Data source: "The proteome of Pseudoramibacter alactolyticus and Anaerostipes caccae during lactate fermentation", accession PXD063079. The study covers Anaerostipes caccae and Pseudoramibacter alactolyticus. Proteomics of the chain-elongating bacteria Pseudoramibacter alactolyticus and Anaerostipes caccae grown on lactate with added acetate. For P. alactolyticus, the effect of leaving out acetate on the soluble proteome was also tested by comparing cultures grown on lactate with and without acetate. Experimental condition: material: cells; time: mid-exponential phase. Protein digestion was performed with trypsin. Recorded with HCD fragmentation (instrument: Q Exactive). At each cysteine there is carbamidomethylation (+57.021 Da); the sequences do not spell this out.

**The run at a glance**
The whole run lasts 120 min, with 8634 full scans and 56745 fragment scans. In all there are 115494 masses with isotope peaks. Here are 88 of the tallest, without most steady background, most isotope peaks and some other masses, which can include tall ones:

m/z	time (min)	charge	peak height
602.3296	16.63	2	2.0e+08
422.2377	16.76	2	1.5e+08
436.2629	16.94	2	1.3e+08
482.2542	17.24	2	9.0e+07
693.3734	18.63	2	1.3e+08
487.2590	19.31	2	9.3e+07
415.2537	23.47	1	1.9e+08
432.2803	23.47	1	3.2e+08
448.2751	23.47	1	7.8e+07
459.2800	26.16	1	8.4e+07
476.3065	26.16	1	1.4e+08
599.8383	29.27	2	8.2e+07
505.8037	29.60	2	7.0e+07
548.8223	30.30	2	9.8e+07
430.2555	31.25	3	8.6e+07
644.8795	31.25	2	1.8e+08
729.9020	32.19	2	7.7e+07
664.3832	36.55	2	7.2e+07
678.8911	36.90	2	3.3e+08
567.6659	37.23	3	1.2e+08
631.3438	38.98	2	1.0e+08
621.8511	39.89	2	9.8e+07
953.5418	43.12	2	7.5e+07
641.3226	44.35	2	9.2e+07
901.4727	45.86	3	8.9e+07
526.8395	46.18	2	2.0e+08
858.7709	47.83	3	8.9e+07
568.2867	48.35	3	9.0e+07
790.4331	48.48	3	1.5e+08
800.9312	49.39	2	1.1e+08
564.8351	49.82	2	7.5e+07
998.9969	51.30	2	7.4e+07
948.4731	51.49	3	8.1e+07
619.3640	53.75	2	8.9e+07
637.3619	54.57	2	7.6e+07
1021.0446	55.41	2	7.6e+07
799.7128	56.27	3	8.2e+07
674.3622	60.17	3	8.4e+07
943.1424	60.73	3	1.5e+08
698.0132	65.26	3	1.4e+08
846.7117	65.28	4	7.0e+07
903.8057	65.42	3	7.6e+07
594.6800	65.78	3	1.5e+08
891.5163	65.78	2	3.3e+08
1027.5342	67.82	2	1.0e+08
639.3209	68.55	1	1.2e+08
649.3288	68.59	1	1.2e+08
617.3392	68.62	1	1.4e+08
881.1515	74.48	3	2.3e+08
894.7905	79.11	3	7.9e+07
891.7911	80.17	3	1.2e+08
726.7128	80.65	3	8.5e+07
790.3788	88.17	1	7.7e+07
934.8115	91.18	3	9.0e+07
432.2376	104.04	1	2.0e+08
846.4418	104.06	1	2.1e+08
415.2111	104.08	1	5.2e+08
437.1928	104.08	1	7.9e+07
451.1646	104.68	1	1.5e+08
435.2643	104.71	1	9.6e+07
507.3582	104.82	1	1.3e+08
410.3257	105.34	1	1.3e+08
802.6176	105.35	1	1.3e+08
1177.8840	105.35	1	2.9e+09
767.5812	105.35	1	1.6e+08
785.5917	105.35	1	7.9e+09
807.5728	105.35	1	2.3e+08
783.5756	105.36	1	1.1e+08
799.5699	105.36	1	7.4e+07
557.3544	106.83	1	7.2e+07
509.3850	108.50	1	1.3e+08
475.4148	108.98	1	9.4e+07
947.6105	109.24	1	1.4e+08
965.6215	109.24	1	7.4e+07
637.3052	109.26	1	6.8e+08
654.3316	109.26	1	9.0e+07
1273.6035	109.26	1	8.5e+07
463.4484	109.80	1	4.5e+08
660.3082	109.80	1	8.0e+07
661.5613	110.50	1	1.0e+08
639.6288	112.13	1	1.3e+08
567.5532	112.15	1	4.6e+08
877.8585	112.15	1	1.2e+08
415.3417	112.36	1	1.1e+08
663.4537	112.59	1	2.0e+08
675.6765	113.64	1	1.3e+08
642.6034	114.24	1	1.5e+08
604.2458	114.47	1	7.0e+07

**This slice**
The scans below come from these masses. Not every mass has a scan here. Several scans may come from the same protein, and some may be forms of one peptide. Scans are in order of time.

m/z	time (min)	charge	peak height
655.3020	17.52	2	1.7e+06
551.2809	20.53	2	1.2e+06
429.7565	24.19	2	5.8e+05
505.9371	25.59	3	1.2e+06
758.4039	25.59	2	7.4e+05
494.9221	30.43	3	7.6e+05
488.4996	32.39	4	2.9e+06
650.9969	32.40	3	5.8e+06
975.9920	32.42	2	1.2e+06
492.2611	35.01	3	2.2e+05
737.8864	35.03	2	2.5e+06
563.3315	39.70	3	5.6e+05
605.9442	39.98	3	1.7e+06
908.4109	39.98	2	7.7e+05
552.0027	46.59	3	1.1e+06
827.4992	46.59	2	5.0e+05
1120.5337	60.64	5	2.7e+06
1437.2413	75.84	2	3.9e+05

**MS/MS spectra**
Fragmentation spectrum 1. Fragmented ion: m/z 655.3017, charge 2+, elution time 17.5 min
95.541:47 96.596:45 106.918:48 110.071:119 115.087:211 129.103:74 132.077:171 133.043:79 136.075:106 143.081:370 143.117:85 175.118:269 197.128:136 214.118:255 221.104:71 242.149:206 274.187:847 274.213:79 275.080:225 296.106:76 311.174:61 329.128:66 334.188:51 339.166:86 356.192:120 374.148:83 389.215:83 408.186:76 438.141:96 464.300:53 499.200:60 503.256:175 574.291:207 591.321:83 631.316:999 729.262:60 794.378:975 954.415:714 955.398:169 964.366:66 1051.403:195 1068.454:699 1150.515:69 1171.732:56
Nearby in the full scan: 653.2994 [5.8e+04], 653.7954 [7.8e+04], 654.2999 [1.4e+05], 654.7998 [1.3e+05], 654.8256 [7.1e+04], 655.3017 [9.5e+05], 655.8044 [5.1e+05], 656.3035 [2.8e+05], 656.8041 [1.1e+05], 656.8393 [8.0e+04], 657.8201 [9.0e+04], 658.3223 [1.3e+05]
Peptide call: AAVNCYGANDVR - 99%
Peak annotations:
95.541 47 unknown
96.596 45 unknown
106.918 48 unknown
110.071 119 unknown
115.087 211 a2
129.103 74 unknown
132.077 171 unknown
133.043 79 C(cam) immonium
136.075 106 Y immonium
143.081 370 b2
143.117 85 unknown
175.118 269 y1
197.128 136 unknown
214.118 255 internal VN
221.104 71 unknown
242.149 206 b3
274.187 847 y2
274.213 79 unknown
275.080 225 internal NC
296.106 76 unknown
311.174 61 unknown
329.128 66 unknown
334.188 51 unknown
339.166 86 b4-NH3
356.192 120 b4
374.148 83 internal VNC
389.215 83 y3
408.186 76 unknown
438.141 96 internal NCY
464.300 53 unknown
499.200 60 b5-NH3
503.256 175 y4
574.291 207 y5
591.321 83 unknown
631.316 999 y6
729.262 60 unknown
794.378 975 y7
954.415 714 y8
955.398 169 unknown
964.366 66 unknown
1051.403 195 unknown
1068.454 699 y9
1150.515 69 unknown
1171.732 56 unknown

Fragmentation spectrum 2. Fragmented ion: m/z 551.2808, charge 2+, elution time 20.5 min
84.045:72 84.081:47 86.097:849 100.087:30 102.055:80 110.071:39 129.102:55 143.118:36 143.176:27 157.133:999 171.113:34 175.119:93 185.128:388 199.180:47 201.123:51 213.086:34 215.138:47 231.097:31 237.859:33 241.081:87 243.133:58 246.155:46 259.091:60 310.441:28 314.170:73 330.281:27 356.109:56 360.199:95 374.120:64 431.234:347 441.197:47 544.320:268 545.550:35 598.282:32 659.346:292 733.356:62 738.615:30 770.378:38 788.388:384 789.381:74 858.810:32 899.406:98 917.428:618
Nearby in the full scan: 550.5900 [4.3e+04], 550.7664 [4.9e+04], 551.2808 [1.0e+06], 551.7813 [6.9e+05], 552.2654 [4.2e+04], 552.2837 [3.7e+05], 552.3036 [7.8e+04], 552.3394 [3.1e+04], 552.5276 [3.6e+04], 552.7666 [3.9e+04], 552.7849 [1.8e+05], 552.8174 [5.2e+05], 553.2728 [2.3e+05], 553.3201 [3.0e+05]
Peptide call: AIEEDIANAR - 99%
Peak annotations:
84.045 72 E-H2O immonium
84.081 47 unknown
86.097 849 L/I immonium
100.087 30 unknown
102.055 80 E immonium
110.071 39 unknown
129.102 55 unknown
143.118 36 unknown
143.176 27 unknown
157.133 999 a2
171.113 34 unknown
175.119 93 y1
185.128 388 b2
199.180 47 unknown
201.123 51 unknown
213.086 34 unknown
215.138 47 internal IE-CO
231.097 31 internal EE-CO
237.859 33 unknown
241.081 87 internal EE-H2O
243.133 58 internal IE
246.155 46 y2
259.091 60 internal EE
310.441 28 unknown
314.170 73 b3
330.281 27 unknown
356.109 56 internal EED-H2O
360.199 95 y3
374.120 64 internal EED
431.234 347 y4
441.197 47 unknown
544.320 268 y5
545.550 35 unknown
598.282 32 unknown
659.346 292 y6
733.356 62 unknown
738.615 30 unknown
770.378 38 y7-H2O
788.388 384 y7
789.381 74 unknown
858.810 32 unknown
899.406 98 unknown
917.428 618 y8

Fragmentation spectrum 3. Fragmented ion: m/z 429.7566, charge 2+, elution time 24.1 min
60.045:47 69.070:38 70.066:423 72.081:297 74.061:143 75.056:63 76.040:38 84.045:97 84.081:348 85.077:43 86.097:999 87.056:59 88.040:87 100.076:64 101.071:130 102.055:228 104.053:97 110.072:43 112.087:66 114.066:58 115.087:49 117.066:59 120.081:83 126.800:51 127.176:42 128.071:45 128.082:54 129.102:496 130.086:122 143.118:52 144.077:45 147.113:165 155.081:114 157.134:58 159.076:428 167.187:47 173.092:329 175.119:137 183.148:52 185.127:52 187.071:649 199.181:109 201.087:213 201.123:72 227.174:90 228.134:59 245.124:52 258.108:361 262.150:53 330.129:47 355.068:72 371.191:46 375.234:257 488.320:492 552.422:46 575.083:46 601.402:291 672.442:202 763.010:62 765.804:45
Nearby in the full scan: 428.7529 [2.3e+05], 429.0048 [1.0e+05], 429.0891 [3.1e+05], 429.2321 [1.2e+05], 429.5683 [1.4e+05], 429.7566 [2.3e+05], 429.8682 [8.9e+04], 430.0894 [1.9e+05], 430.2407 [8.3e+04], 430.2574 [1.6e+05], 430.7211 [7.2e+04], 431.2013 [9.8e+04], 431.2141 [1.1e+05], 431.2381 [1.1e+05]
Peptide call: DAALIISR - 99%
Peak annotations:
60.045 47 S immonium
69.070 38 unknown
70.066 423 unknown
72.081 297 unknown
74.061 143 unknown
75.056 63 unknown
76.040 38 unknown
84.045 97 unknown
84.081 348 unknown
85.077 43 unknown
86.097 999 L/I immonium
87.056 59 unknown
88.040 87 a1
100.076 64 unknown
101.071 130 unknown
102.055 228 unknown
104.053 97 unknown
110.072 43 unknown
112.087 66 R-NH3 immonium
114.066 58 unknown
115.087 49 unknown
117.066 59 unknown
120.081 83 unknown
126.800 51 unknown
127.176 42 unknown
128.071 45 unknown
128.082 54 unknown
129.102 496 unknown
130.086 122 unknown
143.118 52 unknown
144.077 45 unknown
147.113 165 unknown
155.081 114 unknown
157.134 58 internal AL-CO
159.076 428 a2
167.187 47 unknown
173.092 329 unknown
175.119 137 y1
183.148 52 unknown
185.127 52 internal AL
187.071 649 b2
199.181 109 internal LI-CO
201.087 213 unknown
201.123 72 internal IS
227.174 90 internal LI
228.134 59 unknown
245.124 52 y2-NH3
258.108 361 b3
262.150 53 y2
330.129 47 unknown
355.068 72 unknown
371.191 46 b4
375.234 257 y3
488.320 492 y4
552.422 46 unknown
575.083 46 unknown
601.402 291 y5
672.442 202 y6
763.010 62 unknown
765.804 45 unknown

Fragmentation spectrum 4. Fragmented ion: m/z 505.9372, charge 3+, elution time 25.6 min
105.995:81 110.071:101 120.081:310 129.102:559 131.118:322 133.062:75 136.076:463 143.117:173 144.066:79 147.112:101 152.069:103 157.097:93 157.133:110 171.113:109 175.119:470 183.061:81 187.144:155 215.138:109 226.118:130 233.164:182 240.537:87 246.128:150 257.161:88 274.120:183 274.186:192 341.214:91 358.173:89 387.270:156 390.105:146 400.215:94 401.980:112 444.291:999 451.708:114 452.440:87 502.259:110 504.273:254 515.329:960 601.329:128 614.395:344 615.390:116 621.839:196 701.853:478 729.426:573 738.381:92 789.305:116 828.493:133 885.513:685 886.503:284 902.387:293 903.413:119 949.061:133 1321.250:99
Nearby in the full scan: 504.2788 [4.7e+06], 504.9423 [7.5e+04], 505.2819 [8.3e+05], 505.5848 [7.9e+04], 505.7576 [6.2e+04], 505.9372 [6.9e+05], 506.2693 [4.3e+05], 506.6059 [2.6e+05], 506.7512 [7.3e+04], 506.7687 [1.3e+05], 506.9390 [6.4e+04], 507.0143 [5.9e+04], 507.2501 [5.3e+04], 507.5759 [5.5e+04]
Peptide call: ICNDKGVDVAGIVR - 99%
Peak annotations:
105.995 81 unknown
110.071 101 unknown
120.081 310 unknown
129.102 559 internal GV-CO
131.118 322 unknown
133.062 75 unknown
136.076 463 unknown
143.117 173 internal VA-CO
144.066 79 unknown
147.112 101 unknown
152.069 103 unknown
157.097 93 internal GV
157.133 110 unknown
171.113 109 internal VA
175.119 470 y1
183.061 81 unknown
187.144 155 unknown
215.138 109 unknown
226.118 130 unknown
233.164 182 unknown
240.537 87 unknown
246.128 150 a2
257.161 88 y2-NH3
274.120 183 b2
274.186 192 y2
341.214 91 internal VAGI
358.173 89 internal NDK
387.270 156 y3
390.105 146 internal CND
400.215 94 internal DKGV
401.980 112 unknown
444.291 999 y4
451.708 114 b8++
452.440 87 unknown
502.259 110 unknown
504.273 254 unknown
515.329 960 y5
601.329 128 unknown
614.395 344 y6
615.390 116 unknown
621.839 196 y12++
701.853 478 y13++
729.426 573 y7
738.381 92 unknown
789.305 116 unknown
828.493 133 y8
885.513 685 y9
886.503 284 unknown
902.387 293 b8
903.413 119 unknown
949.061 133 unknown
1321.250 99 unknown

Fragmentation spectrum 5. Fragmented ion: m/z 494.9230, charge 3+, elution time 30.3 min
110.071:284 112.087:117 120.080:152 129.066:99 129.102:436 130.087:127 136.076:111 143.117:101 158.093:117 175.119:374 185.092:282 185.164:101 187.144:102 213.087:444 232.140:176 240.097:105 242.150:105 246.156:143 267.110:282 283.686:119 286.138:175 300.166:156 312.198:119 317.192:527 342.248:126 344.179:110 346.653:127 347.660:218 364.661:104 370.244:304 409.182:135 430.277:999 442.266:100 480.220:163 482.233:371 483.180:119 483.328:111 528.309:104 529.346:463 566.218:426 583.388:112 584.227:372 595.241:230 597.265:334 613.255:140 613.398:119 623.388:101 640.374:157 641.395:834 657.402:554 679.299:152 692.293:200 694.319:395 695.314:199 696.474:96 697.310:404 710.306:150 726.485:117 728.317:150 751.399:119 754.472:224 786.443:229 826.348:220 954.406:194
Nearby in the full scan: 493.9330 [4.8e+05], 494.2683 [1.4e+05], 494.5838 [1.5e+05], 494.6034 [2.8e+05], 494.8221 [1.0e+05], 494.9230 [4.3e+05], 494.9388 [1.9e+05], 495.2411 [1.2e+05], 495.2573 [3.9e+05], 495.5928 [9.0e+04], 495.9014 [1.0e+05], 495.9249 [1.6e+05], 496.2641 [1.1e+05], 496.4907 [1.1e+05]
Peptide call: HESETLEQVIAAR - 99%
Peak annotations:
110.071 284 H immonium
112.087 117 R-NH3 immonium
120.080 152 unknown
129.066 99 unknown
129.102 436 unknown
130.087 127 unknown
136.076 111 unknown
143.117 101 unknown
158.093 117 y1-NH3
175.119 374 y1
185.092 282 unknown
185.164 101 unknown
187.144 102 unknown
213.087 444 unknown
232.140 176 unknown
240.097 105 unknown
242.150 105 unknown
246.156 143 y2
267.110 282 b2
283.686 119 unknown
286.138 175 unknown
300.166 156 y3-NH3
312.198 119 unknown
317.192 527 y3
342.248 126 unknown
344.179 110 internal ETL
346.653 127 unknown
347.660 218 unknown
364.661 104 unknown
370.244 304 unknown
409.182 135 unknown
430.277 999 y4
442.266 100 unknown
480.220 163 unknown
482.233 371 unknown
483.180 119 b4
483.328 111 unknown
528.309 104 unknown
529.346 463 y5
566.218 426 b5-H2O
583.388 112 unknown
584.227 372 b5
595.241 230 unknown
597.265 334 unknown
613.255 140 unknown
613.398 119 unknown
623.388 101 unknown
640.374 157 y6-NH3
641.395 834 unknown
657.402 554 y6
679.299 152 b6-H2O
692.293 200 unknown
694.319 395 unknown
695.314 199 unknown
696.474 96 unknown
697.310 404 b6
710.306 150 unknown
726.485 117 unknown
728.317 150 unknown
751.399 119 unknown
754.472 224 unknown
786.443 229 y7
826.348 220 b7
954.406 194 b8

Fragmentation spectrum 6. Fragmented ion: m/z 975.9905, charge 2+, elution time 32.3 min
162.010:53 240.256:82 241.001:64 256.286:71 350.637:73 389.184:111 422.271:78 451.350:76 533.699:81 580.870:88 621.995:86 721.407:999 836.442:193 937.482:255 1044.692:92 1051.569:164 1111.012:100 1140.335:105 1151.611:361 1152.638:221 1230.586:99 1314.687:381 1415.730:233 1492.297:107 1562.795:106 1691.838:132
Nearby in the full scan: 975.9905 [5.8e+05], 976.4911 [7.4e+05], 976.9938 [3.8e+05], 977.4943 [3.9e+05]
Peptide call: MKEFTYTITDPAGIHAR - 99%
Peak annotations:
162.010 53 unknown
240.256 82 unknown
241.001 64 unknown
256.286 71 unknown
350.637 73 unknown
389.184 111 b3
422.271 78 unknown
451.350 76 unknown
533.699 81 unknown
580.870 88 unknown
621.995 86 unknown
721.407 999 y7
836.442 193 y8
937.482 255 y9
1044.692 92 unknown
1051.569 164 unknown
1111.012 100 unknown
1140.335 105 unknown
1151.611 361 y11
1152.638 221 unknown
1230.586 99 b10
1314.687 381 y12
1415.730 233 y13
1492.297 107 unknown
1562.795 106 y14
1691.838 132 y15

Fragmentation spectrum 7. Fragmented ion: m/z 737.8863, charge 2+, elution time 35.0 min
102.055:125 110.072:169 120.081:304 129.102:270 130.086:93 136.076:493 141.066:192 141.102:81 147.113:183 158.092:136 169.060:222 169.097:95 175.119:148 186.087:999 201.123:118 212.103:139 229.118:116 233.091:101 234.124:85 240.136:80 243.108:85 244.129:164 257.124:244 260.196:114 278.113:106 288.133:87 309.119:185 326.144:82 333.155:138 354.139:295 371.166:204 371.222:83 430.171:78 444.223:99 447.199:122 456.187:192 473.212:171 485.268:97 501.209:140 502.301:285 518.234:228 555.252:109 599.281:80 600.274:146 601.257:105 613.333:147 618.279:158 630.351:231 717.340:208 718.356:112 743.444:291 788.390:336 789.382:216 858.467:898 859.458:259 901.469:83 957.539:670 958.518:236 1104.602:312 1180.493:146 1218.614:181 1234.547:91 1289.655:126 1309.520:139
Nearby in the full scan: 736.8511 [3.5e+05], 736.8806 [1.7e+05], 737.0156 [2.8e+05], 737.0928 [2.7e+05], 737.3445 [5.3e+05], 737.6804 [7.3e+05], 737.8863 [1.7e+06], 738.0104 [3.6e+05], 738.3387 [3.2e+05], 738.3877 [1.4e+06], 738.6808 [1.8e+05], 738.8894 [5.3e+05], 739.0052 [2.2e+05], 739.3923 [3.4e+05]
Peptide call: ANANFVDLQNQLK - 99%
Peak annotations:
102.055 125 unknown
110.072 169 unknown
120.081 304 F immonium
129.102 270 y1-H2O
130.086 93 y1-NH3
136.076 493 unknown
141.066 192 unknown
141.102 81 unknown
147.113 183 y1
158.092 136 a2
169.060 222 b2-NH3
169.097 95 unknown
175.119 148 unknown
186.087 999 b2
201.123 118 internal DL-CO
212.103 139 unknown
229.118 116 internal DL
233.091 101 unknown
234.124 85 unknown
240.136 80 unknown
243.108 85 internal QN
244.129 164 unknown
257.124 244 b3
260.196 114 y2
278.113 106 unknown
288.133 87 unknown
309.119 185 unknown
326.144 82 unknown
333.155 138 internal ANF
354.139 295 b4-NH3
371.166 204 b4
371.222 83 unknown
430.171 78 unknown
444.223 99 unknown
447.199 122 internal NANF
456.187 192 unknown
473.212 171 unknown
485.268 97 y4-NH3
501.209 140 b5-NH3
502.301 285 y4
518.234 228 b5
555.252 109 unknown
599.281 80 unknown
600.274 146 b6-NH3
601.257 105 unknown
613.333 147 y5-NH3
618.279 158 unknown
630.351 231 y5
717.340 208 unknown
718.356 112 unknown
743.444 291 y6
788.390 336 unknown
789.382 216 unknown
858.467 898 y7
859.458 259 unknown
901.469 83 unknown
957.539 670 y8
958.518 236 unknown
1104.602 312 y9
1180.493 146 unknown
1218.614 181 unknown
1234.547 91 unknown
1289.655 126 unknown
1309.520 139 unknown

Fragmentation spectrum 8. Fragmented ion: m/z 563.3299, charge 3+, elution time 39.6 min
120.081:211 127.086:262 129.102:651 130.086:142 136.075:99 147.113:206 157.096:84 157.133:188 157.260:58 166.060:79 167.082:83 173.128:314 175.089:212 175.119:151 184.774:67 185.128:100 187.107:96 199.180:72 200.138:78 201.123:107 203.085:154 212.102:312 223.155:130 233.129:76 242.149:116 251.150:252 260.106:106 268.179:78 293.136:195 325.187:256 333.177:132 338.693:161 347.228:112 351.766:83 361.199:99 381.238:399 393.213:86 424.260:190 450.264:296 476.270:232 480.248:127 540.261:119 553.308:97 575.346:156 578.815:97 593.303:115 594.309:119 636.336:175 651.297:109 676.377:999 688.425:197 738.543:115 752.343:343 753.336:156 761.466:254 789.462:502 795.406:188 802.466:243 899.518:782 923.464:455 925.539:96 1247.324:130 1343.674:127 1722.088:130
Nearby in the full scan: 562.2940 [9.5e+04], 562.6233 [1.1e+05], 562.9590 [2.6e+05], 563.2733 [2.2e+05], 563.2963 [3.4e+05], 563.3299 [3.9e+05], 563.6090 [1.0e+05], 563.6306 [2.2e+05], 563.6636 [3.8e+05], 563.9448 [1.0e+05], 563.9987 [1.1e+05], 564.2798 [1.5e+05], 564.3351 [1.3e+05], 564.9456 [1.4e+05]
Peptide call: KRYDLIPNLVETVK - 99%
Peak annotations:
120.081 211 unknown
127.086 262 unknown
129.102 651 y1-H2O
130.086 142 y1-NH3
136.075 99 Y immonium
147.113 206 y1
157.096 84 unknown
157.133 188 unknown
157.260 58 unknown
166.060 79 unknown
167.082 83 unknown
173.128 314 unknown
175.089 212 unknown
175.119 151 unknown
184.774 67 unknown
185.128 100 unknown
187.107 96 unknown
199.180 72 unknown
200.138 78 unknown
201.123 107 unknown
203.085 154 unknown
212.102 312 unknown
223.155 130 unknown
233.129 76 unknown
242.149 116 unknown
251.150 252 unknown
260.106 106 unknown
268.179 78 b2-NH3
293.136 195 unknown
325.187 256 internal IPN
333.177 132 unknown
338.693 161 b5++
347.228 112 y3
351.766 83 unknown
361.199 99 unknown
381.238 399 unknown
393.213 86 unknown
424.260 190 unknown
450.264 296 y8++
476.270 232 y4
480.248 127 unknown
540.261 119 unknown
553.308 97 unknown
575.346 156 unknown
578.815 97 unknown
593.303 115 unknown
594.309 119 unknown
636.336 175 unknown
651.297 109 unknown
676.377 999 b5
688.425 197 y6
738.543 115 unknown
752.343 343 unknown
753.336 156 unknown
761.466 254 a6
789.462 502 b6
795.406 188 unknown
802.466 243 y7
899.518 782 y8
923.464 455 unknown
925.539 96 unknown
1247.324 130 unknown
1343.674 127 unknown
1722.088 130 unknown

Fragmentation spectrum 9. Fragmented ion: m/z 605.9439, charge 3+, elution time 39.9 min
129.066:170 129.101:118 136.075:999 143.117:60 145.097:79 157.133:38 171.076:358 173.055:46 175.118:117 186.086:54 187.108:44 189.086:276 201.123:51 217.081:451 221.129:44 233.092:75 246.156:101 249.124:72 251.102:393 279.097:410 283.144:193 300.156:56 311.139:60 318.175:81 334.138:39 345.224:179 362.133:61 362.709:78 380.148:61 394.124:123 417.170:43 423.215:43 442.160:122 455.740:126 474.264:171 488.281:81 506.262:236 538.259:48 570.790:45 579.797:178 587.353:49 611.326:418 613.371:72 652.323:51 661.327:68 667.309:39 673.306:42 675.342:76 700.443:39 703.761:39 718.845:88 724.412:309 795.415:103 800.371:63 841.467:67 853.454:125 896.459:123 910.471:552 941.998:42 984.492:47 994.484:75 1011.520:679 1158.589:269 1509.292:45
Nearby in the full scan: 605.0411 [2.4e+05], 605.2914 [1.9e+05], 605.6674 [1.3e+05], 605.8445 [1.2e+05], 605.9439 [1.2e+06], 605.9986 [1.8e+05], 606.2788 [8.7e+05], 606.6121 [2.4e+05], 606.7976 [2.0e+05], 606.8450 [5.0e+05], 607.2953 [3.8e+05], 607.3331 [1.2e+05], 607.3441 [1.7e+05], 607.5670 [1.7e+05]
Peptide call: TDYDYFTGELHEVAR - 99%
Peak annotations:
129.066 170 unknown
129.101 118 unknown
136.075 999 Y immonium
143.117 60 unknown
145.097 79 unknown
157.133 38 unknown
171.076 358 unknown
173.055 46 unknown
175.118 117 y1
186.086 54 unknown
187.108 44 unknown
189.086 276 a2
201.123 51 unknown
217.081 451 b2
221.129 44 internal FT-CO
233.092 75 unknown
246.156 101 y2
249.124 72 internal FT
251.102 393 internal DY-CO
279.097 410 internal DY
283.144 193 internal YF-CO
300.156 56 internal GEL
311.139 60 internal YF
318.175 81 unknown
334.138 39 unknown
345.224 179 y3
362.133 61 b3-H2O
362.709 78 y6++
380.148 61 b3
394.124 123 internal DYD
417.170 43 unknown
423.215 43 unknown
442.160 122 internal YDY
455.740 126 y8++
474.264 171 y4
488.281 81 unknown
506.262 236 y9++
538.259 48 unknown
570.790 45 y10-H2O++
579.797 178 y10++
587.353 49 unknown
611.326 418 y5
613.371 72 unknown
652.323 51 y11-H2O++
661.327 68 y11++
667.309 39 unknown
673.306 42 unknown
675.342 76 unknown
700.443 39 unknown
703.761 39 unknown
718.845 88 y12++
724.412 309 y6
795.415 103 unknown
800.371 63 y13++
841.467 67 unknown
853.454 125 y7
896.459 123 unknown
910.471 552 y8
941.998 42 unknown
984.492 47 unknown
994.484 75 y9-NH3
1011.520 679 y9
1158.589 269 y10
1509.292 45 unknown

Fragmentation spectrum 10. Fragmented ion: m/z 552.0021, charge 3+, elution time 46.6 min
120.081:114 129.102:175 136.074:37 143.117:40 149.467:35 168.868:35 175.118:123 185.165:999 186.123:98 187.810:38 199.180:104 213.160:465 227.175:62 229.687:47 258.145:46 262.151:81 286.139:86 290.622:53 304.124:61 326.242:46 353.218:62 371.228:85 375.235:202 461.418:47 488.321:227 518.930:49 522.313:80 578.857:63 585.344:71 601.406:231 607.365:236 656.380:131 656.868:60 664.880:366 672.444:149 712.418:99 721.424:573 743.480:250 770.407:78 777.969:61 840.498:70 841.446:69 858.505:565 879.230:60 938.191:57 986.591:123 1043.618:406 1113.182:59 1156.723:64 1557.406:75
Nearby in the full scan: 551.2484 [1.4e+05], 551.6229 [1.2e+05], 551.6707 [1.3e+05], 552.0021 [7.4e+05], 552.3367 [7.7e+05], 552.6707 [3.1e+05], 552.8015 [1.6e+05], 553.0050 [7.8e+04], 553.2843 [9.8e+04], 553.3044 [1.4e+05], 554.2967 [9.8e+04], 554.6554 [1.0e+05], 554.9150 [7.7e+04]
Relative to scan 3, this peptide measures about 795.49 Da heavier. Shared peaks include that scan's y1, y2, y3, y4, y5 and y6.
Peptide call: VILN[+0.9840]GLGKDAALIISR - 99%
Peak annotations:
120.081 114 unknown
129.102 175 unknown
136.074 37 unknown
143.117 40 unknown
149.467 35 unknown
168.868 35 unknown
175.118 123 y1
185.165 999 a2
186.123 98 internal GK
187.810 38 unknown
199.180 104 internal IL-CO
213.160 465 b2
227.175 62 internal IL
229.687 47 unknown
258.145 46 unknown
262.151 81 y2
286.139 86 internal LN[+0.9840]G
290.622 53 unknown
304.124 61 unknown
326.242 46 b3
353.218 62 unknown
371.228 85 unknown
375.235 202 y3
461.418 47 unknown
488.321 227 y4
518.930 49 unknown
522.313 80 y10++
578.857 63 y11++
585.344 71 unknown
601.406 231 y5
607.365 236 y12++
656.380 131 y13-NH3++
656.868 60 unknown
664.880 366 y13++
672.444 149 y6
712.418 99 y14-H2O++
721.424 573 y14++
743.480 250 y7
770.407 78 unknown
777.969 61 y15++
840.498 70 y8-H2O
841.446 69 unknown
858.505 565 y8
879.230 60 unknown
938.191 57 unknown
986.591 123 y9
1043.618 406 y10
1113.182 59 unknown
1156.723 64 y11
1557.406 75 unknown

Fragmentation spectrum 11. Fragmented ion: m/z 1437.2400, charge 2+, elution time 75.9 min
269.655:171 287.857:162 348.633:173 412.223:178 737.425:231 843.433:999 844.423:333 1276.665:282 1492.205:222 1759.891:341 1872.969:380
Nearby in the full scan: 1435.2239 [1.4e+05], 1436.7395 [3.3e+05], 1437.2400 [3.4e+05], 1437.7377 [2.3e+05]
Peptide call: GVTTAEEAAAVIGEGLQAFTIPGSVAEQR isolated at M+1 - 60% or none of these - 40%
Peak annotations:
269.655 171 unknown
287.857 162 unknown
348.633 173 unknown
412.223 178 b5-H2O
737.425 231 unknown
843.433 999 y8
844.423 333 unknown
1276.665 282 unknown
1492.205 222 unknown
1759.891 341 y17
1872.969 380 y18

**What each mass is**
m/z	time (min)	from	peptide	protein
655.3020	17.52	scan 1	AAVNCYGANDVR	GGGtGRT protein (E6MGP4)
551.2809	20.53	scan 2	AIEEDIANAR	LemA family protein (E6ME61)
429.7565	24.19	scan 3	DAALIISR	GGGtGRT protein (E6MGP4)
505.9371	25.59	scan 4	ICNDKGVDVAGIVR	GGGtGRT protein (E6MGP4)
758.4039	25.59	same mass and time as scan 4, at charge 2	ICNDKGVDVAGIVR	GGGtGRT protein (E6MGP4)
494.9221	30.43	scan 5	HESETLEQVIAAR	LemA family protein (E6ME61)
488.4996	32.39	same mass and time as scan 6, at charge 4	MKEFTYTITDPAGIHAR	Phosphocarrier, HPr family (E6MDE8)
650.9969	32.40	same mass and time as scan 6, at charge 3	MKEFTYTITDPAGIHAR	Phosphocarrier, HPr family (E6MDE8)
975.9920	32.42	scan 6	MKEFTYTITDPAGIHAR	Phosphocarrier, HPr family (E6MDE8)
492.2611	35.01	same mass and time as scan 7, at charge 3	ANANFVDLQNQLK	LemA family protein (E6ME61)
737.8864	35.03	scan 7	ANANFVDLQNQLK	LemA family protein (E6ME61)
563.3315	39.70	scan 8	KRYDLIPNLVETVK	LemA family protein (E6ME61)
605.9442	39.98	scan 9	TDYDYFTGELHEVAR	GGGtGRT protein (E6MGP4)
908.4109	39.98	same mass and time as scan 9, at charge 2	TDYDYFTGELHEVAR	GGGtGRT protein (E6MGP4)
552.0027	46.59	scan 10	VILN[+0.9840]GLGKDAALIISR	GGGtGRT protein (E6MGP4)
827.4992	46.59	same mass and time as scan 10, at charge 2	VILN[+0.9840]GLGKDAALIISR	GGGtGRT protein (E6MGP4)
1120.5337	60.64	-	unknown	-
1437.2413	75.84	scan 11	GVTTAEEAAAVIGEGLQAFTIPGSVAEQR isolated at M+1 (uncertain)	GGGtGRT protein (E6MGP4), if the peptide is right

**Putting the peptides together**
- Scans 1, 3, 4, 9 and 10: 5 peptides of GGGtGRT protein (HMP0721_1177, E6MGP4). These scans cover residues 32-45, 151-166, 175-189 and 198-209 of its 332 residues. Scan 11 may belong here too.
- Scans 2, 5, 7 and 8: 4 peptides of LemA family protein (HMP0721_0294, E6ME61). These scans cover residues 45-58, 63-75 and 115-137 of its 185 residues.